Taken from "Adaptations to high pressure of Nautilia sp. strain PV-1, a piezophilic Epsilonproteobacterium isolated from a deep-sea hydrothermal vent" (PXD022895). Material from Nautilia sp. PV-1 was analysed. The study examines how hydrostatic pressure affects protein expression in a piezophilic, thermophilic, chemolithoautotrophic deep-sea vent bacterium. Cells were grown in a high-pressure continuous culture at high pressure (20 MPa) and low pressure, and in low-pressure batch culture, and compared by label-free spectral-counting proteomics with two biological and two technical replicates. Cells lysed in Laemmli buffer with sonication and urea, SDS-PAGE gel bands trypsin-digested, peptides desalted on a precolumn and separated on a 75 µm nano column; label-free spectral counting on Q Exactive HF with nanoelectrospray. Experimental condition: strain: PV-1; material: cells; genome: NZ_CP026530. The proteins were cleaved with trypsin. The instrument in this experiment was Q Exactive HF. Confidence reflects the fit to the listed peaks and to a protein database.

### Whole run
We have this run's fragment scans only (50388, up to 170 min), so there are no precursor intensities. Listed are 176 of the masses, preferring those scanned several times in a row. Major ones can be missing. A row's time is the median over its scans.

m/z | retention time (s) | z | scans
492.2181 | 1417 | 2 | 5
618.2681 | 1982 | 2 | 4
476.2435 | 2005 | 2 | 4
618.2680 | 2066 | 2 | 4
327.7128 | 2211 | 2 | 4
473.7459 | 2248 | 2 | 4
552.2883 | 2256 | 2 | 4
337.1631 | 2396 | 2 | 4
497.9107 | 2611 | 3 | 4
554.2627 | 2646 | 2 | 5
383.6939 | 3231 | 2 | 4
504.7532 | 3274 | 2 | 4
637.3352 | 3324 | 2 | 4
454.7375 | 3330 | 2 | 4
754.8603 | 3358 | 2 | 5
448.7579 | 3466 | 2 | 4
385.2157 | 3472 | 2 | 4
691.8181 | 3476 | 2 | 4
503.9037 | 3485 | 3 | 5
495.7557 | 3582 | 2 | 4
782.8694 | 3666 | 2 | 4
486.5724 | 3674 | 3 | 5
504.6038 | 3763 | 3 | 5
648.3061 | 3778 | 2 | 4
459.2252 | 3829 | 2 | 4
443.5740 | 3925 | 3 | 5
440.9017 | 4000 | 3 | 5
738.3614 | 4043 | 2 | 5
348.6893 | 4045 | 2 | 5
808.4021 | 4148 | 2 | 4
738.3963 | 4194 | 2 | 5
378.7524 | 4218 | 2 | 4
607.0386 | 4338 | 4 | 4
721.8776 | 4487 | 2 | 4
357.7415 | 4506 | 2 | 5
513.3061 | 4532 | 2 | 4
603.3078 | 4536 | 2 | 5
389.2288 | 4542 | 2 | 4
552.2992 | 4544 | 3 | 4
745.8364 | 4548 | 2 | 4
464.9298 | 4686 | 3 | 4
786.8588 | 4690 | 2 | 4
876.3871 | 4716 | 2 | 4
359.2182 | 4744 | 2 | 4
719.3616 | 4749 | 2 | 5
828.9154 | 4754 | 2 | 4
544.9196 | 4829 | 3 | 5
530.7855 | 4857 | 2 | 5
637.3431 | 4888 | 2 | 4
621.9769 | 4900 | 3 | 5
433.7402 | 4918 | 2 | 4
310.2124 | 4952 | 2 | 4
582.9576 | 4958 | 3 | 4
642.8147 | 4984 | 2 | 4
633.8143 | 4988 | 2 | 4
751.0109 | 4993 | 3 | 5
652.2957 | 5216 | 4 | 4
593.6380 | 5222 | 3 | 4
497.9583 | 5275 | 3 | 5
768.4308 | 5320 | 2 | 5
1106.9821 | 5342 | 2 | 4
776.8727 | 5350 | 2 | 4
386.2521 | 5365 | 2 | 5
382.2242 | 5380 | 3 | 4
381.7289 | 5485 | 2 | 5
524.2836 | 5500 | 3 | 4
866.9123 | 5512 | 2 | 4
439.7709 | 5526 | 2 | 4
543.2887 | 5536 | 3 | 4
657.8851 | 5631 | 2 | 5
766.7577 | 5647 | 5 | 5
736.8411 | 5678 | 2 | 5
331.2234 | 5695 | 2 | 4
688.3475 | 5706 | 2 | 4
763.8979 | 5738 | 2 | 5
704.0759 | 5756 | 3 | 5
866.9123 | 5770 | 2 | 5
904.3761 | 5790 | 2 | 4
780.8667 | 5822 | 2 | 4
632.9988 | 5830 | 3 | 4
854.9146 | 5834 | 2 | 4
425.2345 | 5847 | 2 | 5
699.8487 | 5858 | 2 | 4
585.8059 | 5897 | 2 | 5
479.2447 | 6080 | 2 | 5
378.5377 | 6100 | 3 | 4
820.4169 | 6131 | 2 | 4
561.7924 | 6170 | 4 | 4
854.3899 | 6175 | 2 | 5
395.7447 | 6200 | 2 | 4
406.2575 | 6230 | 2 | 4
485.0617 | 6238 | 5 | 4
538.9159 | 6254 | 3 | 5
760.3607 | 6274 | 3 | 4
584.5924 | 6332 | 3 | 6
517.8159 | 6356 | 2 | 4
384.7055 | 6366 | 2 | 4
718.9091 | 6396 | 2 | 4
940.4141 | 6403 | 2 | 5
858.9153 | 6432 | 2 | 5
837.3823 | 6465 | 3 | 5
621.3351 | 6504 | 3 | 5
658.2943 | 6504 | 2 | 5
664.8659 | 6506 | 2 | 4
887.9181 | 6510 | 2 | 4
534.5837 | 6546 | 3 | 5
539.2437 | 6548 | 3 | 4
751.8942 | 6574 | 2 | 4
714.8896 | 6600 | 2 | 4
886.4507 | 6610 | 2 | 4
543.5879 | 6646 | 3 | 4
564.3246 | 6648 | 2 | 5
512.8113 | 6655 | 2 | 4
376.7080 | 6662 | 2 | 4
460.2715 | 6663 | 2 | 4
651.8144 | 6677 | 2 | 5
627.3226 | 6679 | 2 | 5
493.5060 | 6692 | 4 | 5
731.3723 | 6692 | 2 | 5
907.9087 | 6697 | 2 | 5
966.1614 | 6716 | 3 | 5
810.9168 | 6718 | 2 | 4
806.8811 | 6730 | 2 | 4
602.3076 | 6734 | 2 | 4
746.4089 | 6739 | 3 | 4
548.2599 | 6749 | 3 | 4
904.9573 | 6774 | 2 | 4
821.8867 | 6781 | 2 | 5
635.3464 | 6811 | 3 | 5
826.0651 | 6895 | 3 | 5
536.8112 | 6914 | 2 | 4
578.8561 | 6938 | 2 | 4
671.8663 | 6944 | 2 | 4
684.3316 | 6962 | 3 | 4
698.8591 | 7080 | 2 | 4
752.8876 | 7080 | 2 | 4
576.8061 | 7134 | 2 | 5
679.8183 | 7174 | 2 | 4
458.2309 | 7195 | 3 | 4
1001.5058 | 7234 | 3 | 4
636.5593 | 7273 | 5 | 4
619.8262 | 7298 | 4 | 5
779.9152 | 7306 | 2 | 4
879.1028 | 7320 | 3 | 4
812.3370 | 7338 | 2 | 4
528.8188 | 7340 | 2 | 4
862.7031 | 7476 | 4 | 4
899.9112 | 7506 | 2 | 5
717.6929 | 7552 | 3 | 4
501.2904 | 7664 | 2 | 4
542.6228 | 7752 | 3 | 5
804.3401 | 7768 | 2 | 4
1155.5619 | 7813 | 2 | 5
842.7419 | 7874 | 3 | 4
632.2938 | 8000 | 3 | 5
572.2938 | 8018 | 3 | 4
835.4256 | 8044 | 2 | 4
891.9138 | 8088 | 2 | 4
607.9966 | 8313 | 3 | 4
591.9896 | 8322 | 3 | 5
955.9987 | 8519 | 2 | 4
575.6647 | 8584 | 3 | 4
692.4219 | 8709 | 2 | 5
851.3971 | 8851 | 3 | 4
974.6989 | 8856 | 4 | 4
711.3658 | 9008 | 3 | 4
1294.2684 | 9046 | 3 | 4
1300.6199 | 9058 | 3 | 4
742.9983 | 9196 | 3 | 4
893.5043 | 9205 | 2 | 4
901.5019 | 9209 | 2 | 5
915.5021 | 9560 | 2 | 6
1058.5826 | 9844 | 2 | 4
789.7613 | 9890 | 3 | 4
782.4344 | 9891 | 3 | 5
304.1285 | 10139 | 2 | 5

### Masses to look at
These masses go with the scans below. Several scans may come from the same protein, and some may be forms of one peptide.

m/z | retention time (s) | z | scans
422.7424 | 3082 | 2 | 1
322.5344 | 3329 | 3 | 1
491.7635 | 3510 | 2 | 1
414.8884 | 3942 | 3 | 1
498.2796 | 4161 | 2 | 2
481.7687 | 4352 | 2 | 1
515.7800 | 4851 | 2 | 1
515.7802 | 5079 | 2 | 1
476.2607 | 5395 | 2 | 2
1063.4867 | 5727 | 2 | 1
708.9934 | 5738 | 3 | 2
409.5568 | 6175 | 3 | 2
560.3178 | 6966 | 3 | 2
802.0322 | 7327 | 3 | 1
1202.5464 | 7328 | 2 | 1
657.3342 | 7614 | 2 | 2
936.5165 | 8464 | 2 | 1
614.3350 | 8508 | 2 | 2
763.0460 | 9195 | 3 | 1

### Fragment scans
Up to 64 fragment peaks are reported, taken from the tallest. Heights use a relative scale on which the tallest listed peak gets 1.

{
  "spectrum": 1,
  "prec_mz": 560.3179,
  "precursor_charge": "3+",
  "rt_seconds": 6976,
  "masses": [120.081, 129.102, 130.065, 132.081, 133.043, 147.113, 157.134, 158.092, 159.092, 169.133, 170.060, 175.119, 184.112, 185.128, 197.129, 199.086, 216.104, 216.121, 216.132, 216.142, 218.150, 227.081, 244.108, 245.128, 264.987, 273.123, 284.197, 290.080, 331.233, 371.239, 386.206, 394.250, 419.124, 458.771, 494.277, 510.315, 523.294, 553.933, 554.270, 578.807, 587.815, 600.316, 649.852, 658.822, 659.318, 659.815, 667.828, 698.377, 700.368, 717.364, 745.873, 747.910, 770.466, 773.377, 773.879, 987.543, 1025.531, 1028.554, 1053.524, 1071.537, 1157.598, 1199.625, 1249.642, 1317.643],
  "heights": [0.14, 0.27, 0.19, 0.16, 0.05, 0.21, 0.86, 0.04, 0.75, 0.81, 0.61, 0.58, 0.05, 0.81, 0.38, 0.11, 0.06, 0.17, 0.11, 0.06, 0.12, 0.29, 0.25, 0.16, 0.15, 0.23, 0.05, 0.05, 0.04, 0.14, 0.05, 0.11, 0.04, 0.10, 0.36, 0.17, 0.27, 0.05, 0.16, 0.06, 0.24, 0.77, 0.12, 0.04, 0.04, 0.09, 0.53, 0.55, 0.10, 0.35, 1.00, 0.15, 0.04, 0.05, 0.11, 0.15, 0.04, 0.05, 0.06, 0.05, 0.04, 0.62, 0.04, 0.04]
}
Fragment annotation:
* 147.113 = y1 +K
* 218.150 = y2 +A
* 331.233 = y3 +L
* 987.543 = y8
* 494.277 = y8^2
* 1199.625 = y10 +PD
* 600.316 = y10^2
* 649.852 = y11^2 +V
* 698.377 = y12^2 +P
* 747.910 = y13^2 +V
* 185.128 = b2 +AI
* 284.197 = b3 +V
* 129.102 = y1-18
* 157.134 = a2
Candidates, best first: {"AIVPVPDERIEELAK": "99%"}
Source protein: Ribosome-binding ATPase YchF (ychF, B9L9L4, Nautilia profundicola)

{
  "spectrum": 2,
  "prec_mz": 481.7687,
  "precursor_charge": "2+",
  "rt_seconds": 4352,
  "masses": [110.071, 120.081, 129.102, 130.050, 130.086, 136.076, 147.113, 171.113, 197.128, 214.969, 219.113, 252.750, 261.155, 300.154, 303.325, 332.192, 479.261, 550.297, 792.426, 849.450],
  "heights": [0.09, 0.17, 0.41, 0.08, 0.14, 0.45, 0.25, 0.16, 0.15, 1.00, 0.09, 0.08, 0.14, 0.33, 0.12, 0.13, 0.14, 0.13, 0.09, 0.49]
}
Fragment annotation:
* 147.113 = y1 +K
* 261.155 = y2 +N
* 332.192 = y3 +A
* 479.261 = y4 +F
* 550.297 = y5 +A
* 792.426 = y7 +EI
* 849.450 = y8 +G
* 171.113 = b2 +IG
* 300.154 = b3 +E
* 129.102 = y1-18
* 130.086 = y1-17
* 219.113 = int(AF)
* 120.081 = imm(F)
Candidates, best first: {"IGEIAFANK": "99%"}
Source protein: Mg chelatase homolog (NAMH_1728, B9L6X0, Nautilia profundicola)

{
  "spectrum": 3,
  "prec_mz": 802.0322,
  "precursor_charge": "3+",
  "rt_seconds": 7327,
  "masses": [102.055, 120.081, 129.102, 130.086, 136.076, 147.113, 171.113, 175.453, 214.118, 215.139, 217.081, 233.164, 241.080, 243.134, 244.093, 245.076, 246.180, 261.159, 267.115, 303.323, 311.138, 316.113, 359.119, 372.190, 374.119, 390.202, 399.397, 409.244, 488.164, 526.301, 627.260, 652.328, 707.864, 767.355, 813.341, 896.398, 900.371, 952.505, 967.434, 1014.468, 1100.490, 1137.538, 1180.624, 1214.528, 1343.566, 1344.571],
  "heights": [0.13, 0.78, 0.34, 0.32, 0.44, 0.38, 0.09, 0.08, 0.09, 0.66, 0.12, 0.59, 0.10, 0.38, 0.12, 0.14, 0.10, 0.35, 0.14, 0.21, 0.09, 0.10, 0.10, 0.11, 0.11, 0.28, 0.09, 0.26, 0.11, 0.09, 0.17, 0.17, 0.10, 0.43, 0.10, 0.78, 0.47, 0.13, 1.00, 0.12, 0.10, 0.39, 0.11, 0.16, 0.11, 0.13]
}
Fragment annotation:
* 147.113 = y1 +K
* 246.180 = y2 +V
* 409.244 = y3 +Y
* 652.328 = y5 +NE
* 767.355 = y6 +D
* 896.398 = y7 +E
* 967.434 = y8 +A
* 1137.538 = y10 +GL
* 243.134 = b2 +EI
* 390.202 = b3 +F
* 129.102 = y1-18
* 130.086 = y1-17
* 372.190 = b3-18
* 102.055 = a1
* 215.139 = a2
* 171.113 = int(GL)
* 214.118 = int(NV)
* 217.081 = int(DE-28)
* 233.164 = int(IF-28)
* 244.093 = int(NE)
* 245.076 = int(DE)
* 261.159 = int(IF)
* 311.138 = int(FY)
* 316.113 = int(EEG)
* 359.119 = int(EDN)
* 374.119 = int(DEE)
* 488.164 = int(EDNE)
* 120.081 = imm(F)
* 136.076 = imm(Y)
Candidates, best first: {"EIFYGANVDEEGLAEDNEYVK": "99%"}
Source protein: Ribosome-binding ATPase YchF (ychF, B9L9L4, Nautilia profundicola)

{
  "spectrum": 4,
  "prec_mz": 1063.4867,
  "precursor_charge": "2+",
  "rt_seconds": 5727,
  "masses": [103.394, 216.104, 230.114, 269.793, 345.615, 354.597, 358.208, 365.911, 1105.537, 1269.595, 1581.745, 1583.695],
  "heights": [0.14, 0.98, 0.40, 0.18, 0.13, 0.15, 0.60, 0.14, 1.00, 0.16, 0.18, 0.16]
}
Fragment annotation:
* 358.208 = y3 +PNK
* 1105.537 = y9
* 1581.745 = y13
* 230.114 = b2 +TQ
Candidates, best first: {"TQNAEAQNYPFC(cam)TIEPNK isolated at M+1": "60%"}
Source protein: Ribosome-binding ATPase YchF (ychF, B9L9L4, Nautilia profundicola), if the peptide is right

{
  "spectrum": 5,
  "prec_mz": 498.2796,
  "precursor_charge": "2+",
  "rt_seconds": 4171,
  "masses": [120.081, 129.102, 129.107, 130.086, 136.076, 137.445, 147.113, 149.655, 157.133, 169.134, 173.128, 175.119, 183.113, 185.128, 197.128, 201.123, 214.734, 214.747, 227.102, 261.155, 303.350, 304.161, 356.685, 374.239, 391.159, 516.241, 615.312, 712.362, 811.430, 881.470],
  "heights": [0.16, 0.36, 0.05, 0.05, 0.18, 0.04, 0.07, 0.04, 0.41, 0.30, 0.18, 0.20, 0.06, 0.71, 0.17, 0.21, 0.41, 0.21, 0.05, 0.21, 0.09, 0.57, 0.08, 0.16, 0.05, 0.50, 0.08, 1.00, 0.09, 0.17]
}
Compared with scan 1, this peptide measures about 683.39 Da lighter. Shared peaks include that scan's b2. Shifted by that mass, divided by the ion's charge: scan 1's y8 to 304.161 (y2 here), y10 to 516.241 (y4 here), y12^2 to 356.685 (y6^2 here).
Fragment annotation:
* 175.119 = y1 +R
* 304.161 = y2 +E
* 516.241 = y4 +PD
* 615.312 = y5 +V
* 712.362 = y6 +P
* 356.685 = y6^2
* 811.430 = y7 +V
* 185.128 = b2 +AI
* 157.133 = a2
* 169.134 = int(VP-28)
* 197.128 = int(VP)
Candidates, best first: {"AIVPVPDER": "99%"}
Source protein: Ribosome-binding ATPase YchF (ychF, B9L9L4, Nautilia profundicola)

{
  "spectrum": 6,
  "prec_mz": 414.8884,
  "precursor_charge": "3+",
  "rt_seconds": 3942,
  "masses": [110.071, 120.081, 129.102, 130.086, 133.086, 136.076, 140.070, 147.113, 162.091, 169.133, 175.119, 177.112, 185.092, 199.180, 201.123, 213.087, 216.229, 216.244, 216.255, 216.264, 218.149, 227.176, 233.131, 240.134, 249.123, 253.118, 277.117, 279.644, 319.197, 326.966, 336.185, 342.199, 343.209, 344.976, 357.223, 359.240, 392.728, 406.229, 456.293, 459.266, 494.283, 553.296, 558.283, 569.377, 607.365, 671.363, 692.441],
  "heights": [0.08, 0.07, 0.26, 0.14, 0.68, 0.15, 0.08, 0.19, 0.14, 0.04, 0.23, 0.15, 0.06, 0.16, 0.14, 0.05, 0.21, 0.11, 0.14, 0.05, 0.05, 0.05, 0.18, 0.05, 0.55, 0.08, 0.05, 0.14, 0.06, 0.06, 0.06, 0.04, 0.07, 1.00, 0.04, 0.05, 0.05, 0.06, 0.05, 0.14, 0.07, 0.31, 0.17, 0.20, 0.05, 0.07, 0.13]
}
Fragment annotation:
* 175.119 = y1 +R
* 558.283 = y4 +HM(ox)V
* 279.644 = y4^2
* 671.363 = y5 +L
* 336.185 = y5^2
* 392.728 = y6^2 +I
* 357.223 = y3-64
* 494.283 = y4-64
* 607.365 = y5-64
* 213.087 = b2-18
* 110.071 = imm(H)
Candidates, best first: {"ETDIILHM(ox)VR": "90%"}
Source protein: Ribosome-binding ATPase YchF (ychF, B9L9L4, Nautilia profundicola)

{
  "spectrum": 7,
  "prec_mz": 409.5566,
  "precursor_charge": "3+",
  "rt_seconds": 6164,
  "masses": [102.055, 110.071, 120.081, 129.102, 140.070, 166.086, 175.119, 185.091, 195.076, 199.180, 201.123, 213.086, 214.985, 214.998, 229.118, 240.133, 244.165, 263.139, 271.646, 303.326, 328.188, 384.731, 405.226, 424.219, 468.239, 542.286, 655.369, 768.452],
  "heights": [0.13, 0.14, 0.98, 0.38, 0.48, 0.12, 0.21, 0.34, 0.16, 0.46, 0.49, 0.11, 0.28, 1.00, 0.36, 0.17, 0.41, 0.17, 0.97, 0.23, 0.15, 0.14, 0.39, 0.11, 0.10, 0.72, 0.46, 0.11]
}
Against scan 6, the neutral mass is about 16.00 Da lighter. Shared peaks include scan 6's y1. Shifted by that mass, divided by the ion's charge: that scan's y4 to 542.286, y4^2 to 271.646, y5 to 655.369, y5^2 to 328.188, y6^2 to 384.731.
Fragment annotation:
* 175.119 = y1 +R
* 405.226 = y3 +MV
* 542.286 = y4 +H
* 271.646 = y4^2
* 655.369 = y5 +L
* 328.188 = y5^2
* 768.452 = y6 +I
* 384.731 = y6^2
* 213.086 = b2-18
* 468.239 = b8-18^2
* 102.055 = a1
* 110.071 = imm(H)
Candidates, best first: {"ETDIILHMVR": "99%"}
Source protein: Ribosome-binding ATPase YchF (ychF, B9L9L4, Nautilia profundicola)

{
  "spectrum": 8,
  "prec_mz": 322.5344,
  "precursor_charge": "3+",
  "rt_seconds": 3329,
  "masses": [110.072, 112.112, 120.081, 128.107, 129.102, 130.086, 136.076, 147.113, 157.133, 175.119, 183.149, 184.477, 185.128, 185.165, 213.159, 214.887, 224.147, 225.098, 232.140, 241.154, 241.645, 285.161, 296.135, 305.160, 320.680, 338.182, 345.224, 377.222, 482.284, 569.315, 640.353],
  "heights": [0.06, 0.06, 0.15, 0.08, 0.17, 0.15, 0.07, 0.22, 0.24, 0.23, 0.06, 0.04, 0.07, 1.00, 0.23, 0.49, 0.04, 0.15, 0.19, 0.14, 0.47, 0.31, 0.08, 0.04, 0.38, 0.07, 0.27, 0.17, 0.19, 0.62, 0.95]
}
Fragment annotation:
* 175.119 = y1 +R
* 232.140 = y2 +G
* 345.224 = y3 +L
* 482.284 = y4 +H
* 241.645 = y4^2
* 569.315 = y5 +S
* 285.161 = y5^2
* 640.353 = y6 +A
* 320.680 = y6^2
* 377.222 = y7^2 +I
* 213.159 = b2 +IV
* 185.165 = a2
* 157.133 = int(IA-28)
* 185.128 = int(IA)
* 225.098 = int(SH)
* 296.135 = int(ASH)
* 338.182 = int(SHL)
* 110.072 = imm(H)
Candidates, best first: {"IVIASHLGR": "90%"}

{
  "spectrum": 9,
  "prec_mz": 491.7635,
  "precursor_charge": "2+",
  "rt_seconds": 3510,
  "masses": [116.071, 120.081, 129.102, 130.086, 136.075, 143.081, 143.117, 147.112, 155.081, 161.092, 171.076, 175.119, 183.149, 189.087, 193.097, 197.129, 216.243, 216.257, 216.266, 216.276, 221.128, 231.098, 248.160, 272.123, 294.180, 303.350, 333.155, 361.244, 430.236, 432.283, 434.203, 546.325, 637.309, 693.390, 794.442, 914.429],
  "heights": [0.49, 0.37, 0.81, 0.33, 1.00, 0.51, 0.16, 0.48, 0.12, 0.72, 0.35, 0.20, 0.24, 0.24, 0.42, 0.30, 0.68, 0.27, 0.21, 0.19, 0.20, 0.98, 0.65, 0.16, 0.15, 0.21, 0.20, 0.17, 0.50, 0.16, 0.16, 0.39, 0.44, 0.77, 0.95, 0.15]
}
Fragment annotation:
* 147.112 = y1 +K
* 248.160 = y2 +T
* 361.244 = y3 +L
* 432.283 = y4 +A
* 546.325 = y5 +N
* 693.390 = y6 +F
* 794.442 = y7 +T
* 189.087 = b2 +ST
* 129.102 = y1-18
* 130.086 = y1-17
* 171.076 = b2-18
* 272.123 = b3-18
* 161.092 = a2
* 333.155 = int(FNA)
* 434.203 = int(TFNA)
* 120.081 = imm(F)
Candidates, best first: {"STTFNALTK": "99%"}
Source protein: Ribosome-binding ATPase YchF (ychF, B9L9L4, Nautilia profundicola)

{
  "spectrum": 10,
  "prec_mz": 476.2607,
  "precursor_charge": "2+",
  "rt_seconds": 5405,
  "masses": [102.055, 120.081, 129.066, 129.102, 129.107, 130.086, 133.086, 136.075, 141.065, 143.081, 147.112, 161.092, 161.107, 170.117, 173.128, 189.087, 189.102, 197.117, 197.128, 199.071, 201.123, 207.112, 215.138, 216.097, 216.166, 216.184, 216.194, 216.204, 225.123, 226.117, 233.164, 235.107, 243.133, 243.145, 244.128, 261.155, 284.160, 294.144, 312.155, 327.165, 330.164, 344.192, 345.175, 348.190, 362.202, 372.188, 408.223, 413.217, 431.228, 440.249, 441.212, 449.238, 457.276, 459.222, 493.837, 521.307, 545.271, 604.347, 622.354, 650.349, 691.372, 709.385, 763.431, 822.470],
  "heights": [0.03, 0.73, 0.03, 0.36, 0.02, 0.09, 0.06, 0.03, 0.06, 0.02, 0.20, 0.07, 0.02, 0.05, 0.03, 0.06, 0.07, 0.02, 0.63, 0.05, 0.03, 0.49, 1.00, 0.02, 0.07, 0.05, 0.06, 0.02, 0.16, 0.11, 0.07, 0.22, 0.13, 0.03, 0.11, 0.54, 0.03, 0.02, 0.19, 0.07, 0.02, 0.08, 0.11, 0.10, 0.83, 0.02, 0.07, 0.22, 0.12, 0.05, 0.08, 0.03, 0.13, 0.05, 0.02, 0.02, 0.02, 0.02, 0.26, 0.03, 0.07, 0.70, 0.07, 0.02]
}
Fragment annotation:
* 147.112 = y1 +K
* 261.155 = y2 +N
* 362.202 = y3 +T
* 622.354 = y5 +FL
* 709.385 = y6 +S
* 822.470 = y7 +L
* 243.133 = b2 +EL
* 330.164 = b3 +S
* 129.102 = y1-18
* 130.086 = y1-17
* 243.145 = y2-18
* 244.128 = y2-17
* 344.192 = y3-18
* 345.175 = y3-17
* 457.276 = y4-18
* 604.347 = y5-18
* 225.123 = b2-18
* 312.155 = b3-18
* 459.222 = b4-18
* 102.055 = a1
* 215.138 = a2
* 173.128 = int(LS-28)
* 201.123 = int(LS)
* 207.112 = int(SF-28)
* 216.097 = int(TN)
* 235.107 = int(SF)
* 348.190 = int(LSF)
* 449.238 = int(SFLT)
* 120.081 = imm(F)
Candidates, best first: {"ELSFLTNK": "99%"}
Source protein: Ribosome-binding ATPase YchF (ychF, B9L9L4, Nautilia profundicola)

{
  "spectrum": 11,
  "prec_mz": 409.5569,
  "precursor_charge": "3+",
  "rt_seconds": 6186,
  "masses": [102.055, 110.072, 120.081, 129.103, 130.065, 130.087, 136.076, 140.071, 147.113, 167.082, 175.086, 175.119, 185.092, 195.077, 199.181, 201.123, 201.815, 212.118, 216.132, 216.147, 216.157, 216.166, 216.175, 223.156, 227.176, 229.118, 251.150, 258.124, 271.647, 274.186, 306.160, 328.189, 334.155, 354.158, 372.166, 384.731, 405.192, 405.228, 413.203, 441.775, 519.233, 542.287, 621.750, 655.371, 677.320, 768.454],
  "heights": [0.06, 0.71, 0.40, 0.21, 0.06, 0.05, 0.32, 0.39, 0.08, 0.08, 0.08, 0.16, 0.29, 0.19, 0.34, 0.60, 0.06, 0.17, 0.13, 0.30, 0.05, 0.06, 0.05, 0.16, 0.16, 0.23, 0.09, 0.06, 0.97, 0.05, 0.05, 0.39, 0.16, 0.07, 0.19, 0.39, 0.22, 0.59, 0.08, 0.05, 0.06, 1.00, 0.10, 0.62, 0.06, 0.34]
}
The same precursor as scan 7 and at about the same time. Recurring here: scan 7's y1, y3, y4, y4^2, y5, y5^2, y6 and y6^2.
Fragment annotation:
* 175.119 = y1 +R
* 274.186 = y2 +V
* 405.228 = y3 +M
* 542.287 = y4 +H
* 271.647 = y4^2
* 655.371 = y5 +L
* 328.189 = y5^2
* 768.454 = y6 +I
* 384.731 = y6^2
* 102.055 = a1
* 199.181 = int(II-28)
* 201.123 = int(DI-28)
* 223.156 = int(LH-28)
* 227.176 = int(II)
* 229.118 = int(DI)
* 251.150 = int(LH)
* 110.072 = imm(H)
Candidates, best first: {"ETDIILHMVR": "99%"}
Source protein: Ribosome-binding ATPase YchF (ychF, B9L9L4, Nautilia profundicola)

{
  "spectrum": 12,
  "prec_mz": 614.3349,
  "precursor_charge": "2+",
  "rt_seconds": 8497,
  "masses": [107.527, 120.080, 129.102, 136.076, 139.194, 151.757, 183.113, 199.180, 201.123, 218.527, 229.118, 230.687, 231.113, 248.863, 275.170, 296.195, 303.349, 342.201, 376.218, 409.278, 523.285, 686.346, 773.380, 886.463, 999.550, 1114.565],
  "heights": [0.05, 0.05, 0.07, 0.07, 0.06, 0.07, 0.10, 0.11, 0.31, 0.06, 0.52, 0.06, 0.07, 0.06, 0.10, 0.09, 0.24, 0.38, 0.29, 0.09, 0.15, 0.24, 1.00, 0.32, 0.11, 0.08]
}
Fragment annotation:
* 275.170 = y3 +AGK
* 376.218 = y4 +T
* 523.285 = y5 +F
* 686.346 = y6 +Y
* 773.380 = y7 +S
* 886.463 = y8 +I
* 999.550 = y9 +L
* 1114.565 = y10 +D
* 229.118 = b2 +LD
* 342.201 = b3 +L
* 129.102 = y1-18
* 201.123 = a2
* 120.080 = imm(F)
* 136.076 = imm(Y)
Candidates, best first: {"LDLISYFTAGK": "99%"}
Source protein: Ribosome-binding ATPase YchF (ychF, B9L9L4, Nautilia profundicola)

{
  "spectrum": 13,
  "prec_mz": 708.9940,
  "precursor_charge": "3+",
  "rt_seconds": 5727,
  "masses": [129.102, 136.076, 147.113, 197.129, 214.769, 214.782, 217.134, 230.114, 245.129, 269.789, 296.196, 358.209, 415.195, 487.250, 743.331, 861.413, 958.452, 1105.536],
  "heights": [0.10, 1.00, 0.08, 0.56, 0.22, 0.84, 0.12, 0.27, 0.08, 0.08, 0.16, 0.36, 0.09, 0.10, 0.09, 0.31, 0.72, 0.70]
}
Fragment annotation:
* 147.113 = y1 +K
* 358.209 = y3 +PN
* 487.250 = y4 +E
* 861.413 = y7 +C(cam)TI
* 1105.536 = y9 +PF
* 230.114 = b2 +TQ
* 415.195 = b4 +NA
* 743.331 = b7 +EAQ
* 129.102 = y1-18
* 217.134 = int(PF-28)
* 245.129 = int(PF)
* 136.076 = imm(Y)
Candidates, best first: {"TQNAEAQNYPFC(cam)TIEPNK": "90%"}
Source protein: Ribosome-binding ATPase YchF (ychF, B9L9L4, Nautilia profundicola)

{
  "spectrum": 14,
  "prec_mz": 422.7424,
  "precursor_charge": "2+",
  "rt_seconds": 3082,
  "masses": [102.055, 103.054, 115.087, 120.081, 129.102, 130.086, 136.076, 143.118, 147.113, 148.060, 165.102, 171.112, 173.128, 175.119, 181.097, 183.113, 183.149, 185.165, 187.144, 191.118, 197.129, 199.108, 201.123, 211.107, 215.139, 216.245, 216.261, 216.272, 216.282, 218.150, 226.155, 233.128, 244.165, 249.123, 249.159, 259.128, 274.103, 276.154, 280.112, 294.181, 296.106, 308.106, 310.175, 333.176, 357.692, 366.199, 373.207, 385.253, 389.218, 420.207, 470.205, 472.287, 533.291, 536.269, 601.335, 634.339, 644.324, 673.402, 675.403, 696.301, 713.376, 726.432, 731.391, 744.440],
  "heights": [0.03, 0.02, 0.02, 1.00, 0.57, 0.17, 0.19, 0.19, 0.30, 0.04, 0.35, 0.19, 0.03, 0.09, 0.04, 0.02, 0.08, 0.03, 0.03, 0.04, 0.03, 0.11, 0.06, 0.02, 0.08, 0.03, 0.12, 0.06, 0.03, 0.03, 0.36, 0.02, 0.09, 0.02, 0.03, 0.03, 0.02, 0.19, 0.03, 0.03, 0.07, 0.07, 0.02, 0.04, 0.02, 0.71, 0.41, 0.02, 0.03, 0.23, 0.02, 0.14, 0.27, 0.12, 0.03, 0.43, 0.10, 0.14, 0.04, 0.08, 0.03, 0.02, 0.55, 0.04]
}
Fragment annotation:
* 147.113 = y1 +K
* 276.154 = y2 +E
* 333.176 = y3 +G
* 420.207 = y4 +S
* 533.291 = y5 +L
* 634.339 = y6 +T
* 731.391 = y7 +P
* 366.199 = y7^2
* 129.102 = y1-18
* 130.086 = y1-17
* 259.128 = y2-17
* 713.376 = y7-18
* 294.181 = b3-18
* 183.149 = a2
* 274.103 = int(SGE)
* 102.055 = imm(E)
Candidates, best first: {"IPTLSGEK": "99%"}
Source protein: Chaperone protein DnaJ (dnaJ, B9L955, Nautilia profundicola)

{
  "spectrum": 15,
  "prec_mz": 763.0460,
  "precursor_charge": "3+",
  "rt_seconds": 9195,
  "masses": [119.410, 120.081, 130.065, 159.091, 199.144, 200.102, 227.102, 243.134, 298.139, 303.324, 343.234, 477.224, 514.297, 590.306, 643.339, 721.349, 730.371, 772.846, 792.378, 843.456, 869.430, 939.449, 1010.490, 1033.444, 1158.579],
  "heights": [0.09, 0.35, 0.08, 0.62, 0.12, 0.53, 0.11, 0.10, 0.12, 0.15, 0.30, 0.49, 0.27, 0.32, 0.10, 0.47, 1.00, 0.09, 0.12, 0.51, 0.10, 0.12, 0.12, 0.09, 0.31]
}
Fragment annotation:
* 343.234 = y3 +PVK
* 514.297 = y5 +GN
* 643.339 = y6 +E
* 730.371 = y7 +S
* 843.456 = y8 +I
* 1158.579 = y10 +EW
* 200.102 = b2 +AQ
* 869.430 = b8
* 243.134 = int(LE)
* 159.091 = imm(W)
Candidates, best first: {"AQLELANELM(ox)EWISEGNPVK": "90%"}
Source protein: Ribosome-binding ATPase YchF (ychF, B9L9L4, Nautilia profundicola)
Apparently also in the isolation window: VVIYM(ox)PM(ox)IPEAAFAMLAC(cam)AR, charge 3, m/z 762.71; its peaks: b2 199.144, y4 477.224, y5 590.306, y6 721.349, y8 939.449, y9 1010.490

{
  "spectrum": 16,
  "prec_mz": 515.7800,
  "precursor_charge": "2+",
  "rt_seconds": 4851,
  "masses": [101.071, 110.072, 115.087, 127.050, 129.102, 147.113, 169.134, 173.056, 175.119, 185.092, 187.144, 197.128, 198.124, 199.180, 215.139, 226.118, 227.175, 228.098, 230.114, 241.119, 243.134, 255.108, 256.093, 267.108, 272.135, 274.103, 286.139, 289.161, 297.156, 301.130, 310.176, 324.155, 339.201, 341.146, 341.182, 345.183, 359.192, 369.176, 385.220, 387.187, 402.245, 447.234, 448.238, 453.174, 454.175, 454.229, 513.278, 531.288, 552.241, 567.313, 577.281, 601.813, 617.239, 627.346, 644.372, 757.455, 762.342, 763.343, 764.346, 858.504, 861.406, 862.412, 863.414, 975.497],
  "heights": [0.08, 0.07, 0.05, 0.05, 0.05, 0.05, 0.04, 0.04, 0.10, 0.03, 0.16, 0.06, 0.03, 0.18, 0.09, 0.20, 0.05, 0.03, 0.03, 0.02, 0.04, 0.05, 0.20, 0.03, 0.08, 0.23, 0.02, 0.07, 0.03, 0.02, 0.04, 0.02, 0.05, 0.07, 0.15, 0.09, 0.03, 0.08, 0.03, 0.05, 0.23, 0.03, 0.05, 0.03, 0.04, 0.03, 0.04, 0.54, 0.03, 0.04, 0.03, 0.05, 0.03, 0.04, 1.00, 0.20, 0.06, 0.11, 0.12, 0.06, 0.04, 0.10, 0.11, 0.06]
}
Fragment annotation:
* 175.119 = y1 +R
* 644.372 = y5
* 757.455 = y6 +L
* 274.103 = b3 +ESG
* 387.187 = b4 +L
* 627.346 = y5-17
* 256.093 = b3-18
* 369.176 = b4-18
* 359.192 = a4
* 286.139 = int(GLD)
* 101.071 = imm(Q)
Candidates, best first: {"ESGLDQIIR": "80%"}
Source protein: Ribosome-binding ATPase YchF (ychF, B9L9L4, Nautilia profundicola), if the peptide is right

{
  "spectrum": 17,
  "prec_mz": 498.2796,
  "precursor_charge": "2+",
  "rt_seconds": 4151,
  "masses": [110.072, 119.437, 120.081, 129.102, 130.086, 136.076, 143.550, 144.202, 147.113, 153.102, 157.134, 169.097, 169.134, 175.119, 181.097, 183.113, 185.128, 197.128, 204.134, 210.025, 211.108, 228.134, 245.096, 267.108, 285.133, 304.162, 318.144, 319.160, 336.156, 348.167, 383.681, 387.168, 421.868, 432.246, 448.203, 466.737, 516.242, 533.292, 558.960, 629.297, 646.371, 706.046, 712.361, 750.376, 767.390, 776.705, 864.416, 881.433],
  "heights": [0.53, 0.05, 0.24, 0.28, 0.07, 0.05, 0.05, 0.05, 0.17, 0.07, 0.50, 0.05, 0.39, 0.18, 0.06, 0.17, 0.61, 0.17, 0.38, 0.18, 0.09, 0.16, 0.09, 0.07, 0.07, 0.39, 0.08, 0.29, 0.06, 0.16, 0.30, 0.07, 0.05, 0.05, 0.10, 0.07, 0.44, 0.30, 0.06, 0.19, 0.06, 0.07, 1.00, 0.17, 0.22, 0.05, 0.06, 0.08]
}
Same precursor as scan 5 and at about the same time. The peaks in common include that scan's b2, y1, y2, y4 and y6.
Fragment annotation:
* 175.119 = y1 +R
* 304.162 = y2 +E
* 516.242 = y4 +PD
* 712.361 = y6 +PV
* 185.128 = b2 +AI
* 157.134 = a2
Candidates, best first: {"AIVPVPDER": "95%"}
Source protein: Ribosome-binding ATPase YchF (ychF, B9L9L4, Nautilia profundicola)

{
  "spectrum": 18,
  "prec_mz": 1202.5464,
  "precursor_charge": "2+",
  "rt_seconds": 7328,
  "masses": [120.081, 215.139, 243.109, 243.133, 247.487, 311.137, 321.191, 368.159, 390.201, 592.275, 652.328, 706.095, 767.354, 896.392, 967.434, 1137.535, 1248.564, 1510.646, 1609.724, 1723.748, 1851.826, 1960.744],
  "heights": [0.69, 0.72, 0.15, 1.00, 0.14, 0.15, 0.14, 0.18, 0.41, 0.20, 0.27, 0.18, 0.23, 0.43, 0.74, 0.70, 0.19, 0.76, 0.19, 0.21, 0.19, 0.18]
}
Same neutral mass as scan 3, in a different charge state and at about the same time. Shared peaks include scan 3's b2, b3, y5, y6, y7, y8 and y10.
Fragment annotation:
* 652.328 = y5
* 767.354 = y6 +D
* 896.392 = y7 +E
* 967.434 = y8 +A
* 1137.535 = y10 +GL
* 1510.646 = y13 +DEE
* 1609.724 = y14 +V
* 1723.748 = y15 +N
* 1851.826 = y17 +GA
* 243.133 = b2 +EI
* 390.201 = b3 +F
* 1248.564 = y11-18
* 592.275 = b5-18
* 215.139 = a2
* 243.109 = int(GAN)
* 311.137 = int(FY)
* 368.159 = int(FYG)
* 120.081 = imm(F)
Candidates, best first: {"EIFYGANVDEEGLAEDNEYVK": "99%"}
Source protein: Ribosome-binding ATPase YchF (ychF, B9L9L4, Nautilia profundicola)

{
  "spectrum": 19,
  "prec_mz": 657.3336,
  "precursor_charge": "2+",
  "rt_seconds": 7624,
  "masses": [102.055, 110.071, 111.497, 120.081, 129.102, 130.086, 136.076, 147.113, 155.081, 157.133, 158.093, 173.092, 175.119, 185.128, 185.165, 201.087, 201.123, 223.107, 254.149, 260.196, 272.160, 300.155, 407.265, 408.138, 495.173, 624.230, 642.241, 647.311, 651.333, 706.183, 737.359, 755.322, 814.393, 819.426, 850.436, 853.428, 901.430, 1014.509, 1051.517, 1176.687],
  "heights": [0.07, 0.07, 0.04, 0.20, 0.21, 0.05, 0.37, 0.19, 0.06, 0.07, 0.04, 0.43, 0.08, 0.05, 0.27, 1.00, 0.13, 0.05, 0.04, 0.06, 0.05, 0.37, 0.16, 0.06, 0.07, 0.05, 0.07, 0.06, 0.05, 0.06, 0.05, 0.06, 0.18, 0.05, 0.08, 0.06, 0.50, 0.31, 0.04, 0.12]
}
Fragment annotation:
* 147.113 = y1 +K
* 260.196 = y2 +I
* 407.265 = y3 +F
* 651.333 = y5 +ED
* 814.393 = y6 +Y
* 901.430 = y7 +S
* 1014.509 = y8 +I
* 201.087 = b2 +AE
* 300.155 = b3 +V
* 129.102 = y1-18
* 130.086 = y1-17
* 173.092 = a2
* 272.160 = a3
* 201.123 = int(IS)
* 408.138 = int(YED)
* 495.173 = int(SYED)
* 102.055 = imm(E)
* 120.081 = imm(F)
* 136.076 = imm(Y)
Candidates, best first: {"AEVISYEDFIK": "99%"}
Source protein: Ribosome-binding ATPase YchF (ychF, B9L9L4, Nautilia profundicola)

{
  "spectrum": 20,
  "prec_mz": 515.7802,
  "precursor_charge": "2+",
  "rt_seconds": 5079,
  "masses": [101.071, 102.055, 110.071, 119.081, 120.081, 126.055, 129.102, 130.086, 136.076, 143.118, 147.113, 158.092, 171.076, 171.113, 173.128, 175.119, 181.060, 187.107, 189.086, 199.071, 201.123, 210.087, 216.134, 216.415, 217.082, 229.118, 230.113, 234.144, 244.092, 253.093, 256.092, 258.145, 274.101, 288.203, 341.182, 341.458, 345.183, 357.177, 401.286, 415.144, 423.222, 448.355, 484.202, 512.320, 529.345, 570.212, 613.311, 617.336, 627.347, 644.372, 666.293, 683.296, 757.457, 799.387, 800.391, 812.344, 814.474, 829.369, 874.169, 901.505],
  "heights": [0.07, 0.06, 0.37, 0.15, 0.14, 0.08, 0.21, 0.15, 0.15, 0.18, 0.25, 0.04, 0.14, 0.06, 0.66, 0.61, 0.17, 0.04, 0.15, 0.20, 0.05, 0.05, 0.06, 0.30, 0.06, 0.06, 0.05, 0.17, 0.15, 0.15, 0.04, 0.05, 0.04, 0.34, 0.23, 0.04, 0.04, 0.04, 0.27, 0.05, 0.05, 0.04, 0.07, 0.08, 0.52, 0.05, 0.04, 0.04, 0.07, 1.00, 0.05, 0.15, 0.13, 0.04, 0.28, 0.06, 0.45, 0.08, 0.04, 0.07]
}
Fragment annotation:
* 175.119 = y1 +R
* 288.203 = y2 +I
* 401.286 = y3 +I
* 529.345 = y4 +Q
* 644.372 = y5 +D
* 757.457 = y6 +L
* 814.474 = y7 +G
* 901.505 = y8 +S
* 217.082 = b2 +ES
* 274.101 = b3 +G
* 158.092 = y1-17
* 512.320 = y4-17
* 627.347 = y5-17
* 199.071 = b2-18
* 256.092 = b3-18
* 484.202 = b5-18
* 102.055 = a1
* 189.086 = a2
* 143.118 = int(GL-28)
* 171.113 = int(GL)
* 201.123 = int(LD-28)
* 229.118 = int(LD)
* 244.092 = int(DQ)
* 258.145 = int(SGL)
* 357.177 = int(LDQ)
* 101.071 = imm(Q)
Candidates, best first: {"ESGLDQIIR": "99%"}
Source protein: Ribosome-binding ATPase YchF (ychF, B9L9L4, Nautilia profundicola)

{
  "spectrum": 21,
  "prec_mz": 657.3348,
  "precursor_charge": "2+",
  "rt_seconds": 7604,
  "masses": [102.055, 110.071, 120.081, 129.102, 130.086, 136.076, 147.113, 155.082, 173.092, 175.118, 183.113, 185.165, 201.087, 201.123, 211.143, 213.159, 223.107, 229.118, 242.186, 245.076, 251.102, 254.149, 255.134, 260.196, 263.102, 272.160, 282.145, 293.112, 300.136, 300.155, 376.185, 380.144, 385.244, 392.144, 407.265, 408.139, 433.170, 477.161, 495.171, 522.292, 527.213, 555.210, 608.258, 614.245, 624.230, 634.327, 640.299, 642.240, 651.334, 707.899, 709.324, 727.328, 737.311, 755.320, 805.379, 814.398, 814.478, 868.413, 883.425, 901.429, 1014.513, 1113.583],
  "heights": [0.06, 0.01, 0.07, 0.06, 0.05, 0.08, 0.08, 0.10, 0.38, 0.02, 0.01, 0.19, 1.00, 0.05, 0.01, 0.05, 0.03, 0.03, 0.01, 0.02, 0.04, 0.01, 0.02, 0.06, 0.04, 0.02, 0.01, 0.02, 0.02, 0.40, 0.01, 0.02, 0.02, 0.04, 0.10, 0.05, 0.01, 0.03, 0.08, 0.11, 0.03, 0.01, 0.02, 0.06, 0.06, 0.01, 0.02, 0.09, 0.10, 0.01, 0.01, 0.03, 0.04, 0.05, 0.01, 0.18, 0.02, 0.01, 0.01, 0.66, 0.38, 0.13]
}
The same precursor as scan 19 and at about the same time. Recurring here: scan 19's b3, y1, y2, y3, y5, y6, y7 and y8.
Fragment annotation:
* 147.113 = y1 +K
* 260.196 = y2 +I
* 407.265 = y3 +F
* 522.292 = y4 +D
* 651.334 = y5 +E
* 814.398 = y6 +Y
* 901.429 = y7 +S
* 1014.513 = y8 +I
* 1113.583 = y9 +V
* 201.087 = b2 +AE
* 300.155 = b3 +V
* 129.102 = y1-18
* 130.086 = y1-17
* 242.186 = y2-18
* 883.425 = y7-18
* 282.145 = b3-18
* 173.092 = a2
* 272.160 = a3
* 183.113 = int(IS-18)
* 185.165 = int(VI-28)
* 201.123 = int(IS)
* 213.159 = int(VI)
* 223.107 = int(SY-28)
* 229.118 = int(EV)
* 245.076 = int(ED)
* 251.102 = int(SY)
* 263.102 = int(DF)
* 293.112 = int(YE)
* 376.185 = int(DFI)
* 380.144 = int(SYE)
* 392.144 = int(EDF)
* 408.139 = int(YED)
* 495.171 = int(SYED)
* 555.210 = int(YEDF)
* 102.055 = imm(E)
* 120.081 = imm(F)
* 136.076 = imm(Y)
Candidates, best first: {"AEVISYEDFIK": "99%"}
Source protein: Ribosome-binding ATPase YchF (ychF, B9L9L4, Nautilia profundicola)

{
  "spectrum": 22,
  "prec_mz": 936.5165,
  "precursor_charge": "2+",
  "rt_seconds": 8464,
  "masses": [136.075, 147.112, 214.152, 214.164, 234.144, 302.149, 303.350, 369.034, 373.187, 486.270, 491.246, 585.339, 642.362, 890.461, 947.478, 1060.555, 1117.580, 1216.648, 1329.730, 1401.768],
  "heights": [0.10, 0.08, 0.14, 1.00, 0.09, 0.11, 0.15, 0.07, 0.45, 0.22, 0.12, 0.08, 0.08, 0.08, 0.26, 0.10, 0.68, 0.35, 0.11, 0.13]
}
Fragment annotation:
* 147.112 = y1 +K
* 234.144 = y2 +S
* 491.246 = y4 +QE
* 890.461 = y8
* 947.478 = y9 +G
* 1060.555 = y10 +L
* 1117.580 = y11 +G
* 1216.648 = y12 +V
* 1329.730 = y13 +I
* 302.149 = int(PGF)
* 373.187 = int(PGFA)
* 486.270 = int(PGFAI)
* 585.339 = int(PGFAIV)
Candidates, best first: {"GLPGFAIVGLGSQAIQESK": "99%"}
Source protein: Mg chelatase homolog (NAMH_1728, B9L6X0, Nautilia profundicola)

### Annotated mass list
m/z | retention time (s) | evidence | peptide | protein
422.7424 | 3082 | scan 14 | IPTLSGEK | dnaJ
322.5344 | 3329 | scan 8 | IVIASHLGR | -
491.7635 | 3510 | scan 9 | STTFNALTK | ychF
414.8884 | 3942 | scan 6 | ETDIILHM(ox)VR | ychF
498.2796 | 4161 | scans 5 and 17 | AIVPVPDER | ychF
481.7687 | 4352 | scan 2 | IGEIAFANK | Mg chelatase homolog (B9L6X0)
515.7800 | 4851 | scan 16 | ESGLDQIIR (uncertain) | ychF, if the peptide is right
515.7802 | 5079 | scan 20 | ESGLDQIIR | ychF
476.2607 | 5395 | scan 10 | ELSFLTNK | ychF
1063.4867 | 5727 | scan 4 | TQNAEAQNYPFC(cam)TIEPNK isolated at M+1 (uncertain) | ychF, if the peptide is right
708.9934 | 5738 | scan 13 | TQNAEAQNYPFC(cam)TIEPNK | ychF
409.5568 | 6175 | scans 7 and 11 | ETDIILHMVR | ychF
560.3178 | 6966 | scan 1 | AIVPVPDERIEELAK | ychF
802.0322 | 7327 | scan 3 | EIFYGANVDEEGLAEDNEYVK | ychF
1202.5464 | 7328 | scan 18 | EIFYGANVDEEGLAEDNEYVK | ychF
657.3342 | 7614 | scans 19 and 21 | AEVISYEDFIK | ychF
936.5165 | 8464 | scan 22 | GLPGFAIVGLGSQAIQESK | Mg chelatase homolog (B9L6X0)
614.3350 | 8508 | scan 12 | LDLISYFTAGK | ychF
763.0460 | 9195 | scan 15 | AQLELANELM(ox)EWISEGNPVK | ychF

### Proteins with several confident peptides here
- Scans 1, 3, 5, 6, 7, 9, 10, 11, 12, 13, 15, 17, 18, 19, 20 and 21: 11 peptides of Ribosome-binding ATPase YchF (ychF, B9L9L4, Nautilia profundicola). These scans cover residues 14-55, 95-104, 158-177, 193-221, 264-272, 278-288 and 320-330 of its 364 residues. Scans 4 and 16 may belong here too.
- Scans 2 and 22: 2 peptides of Mg chelatase homolog (NAMH_1728, B9L6X0, Nautilia profundicola). These scans cover residues 34-52 and 295-303 of its 491 residues.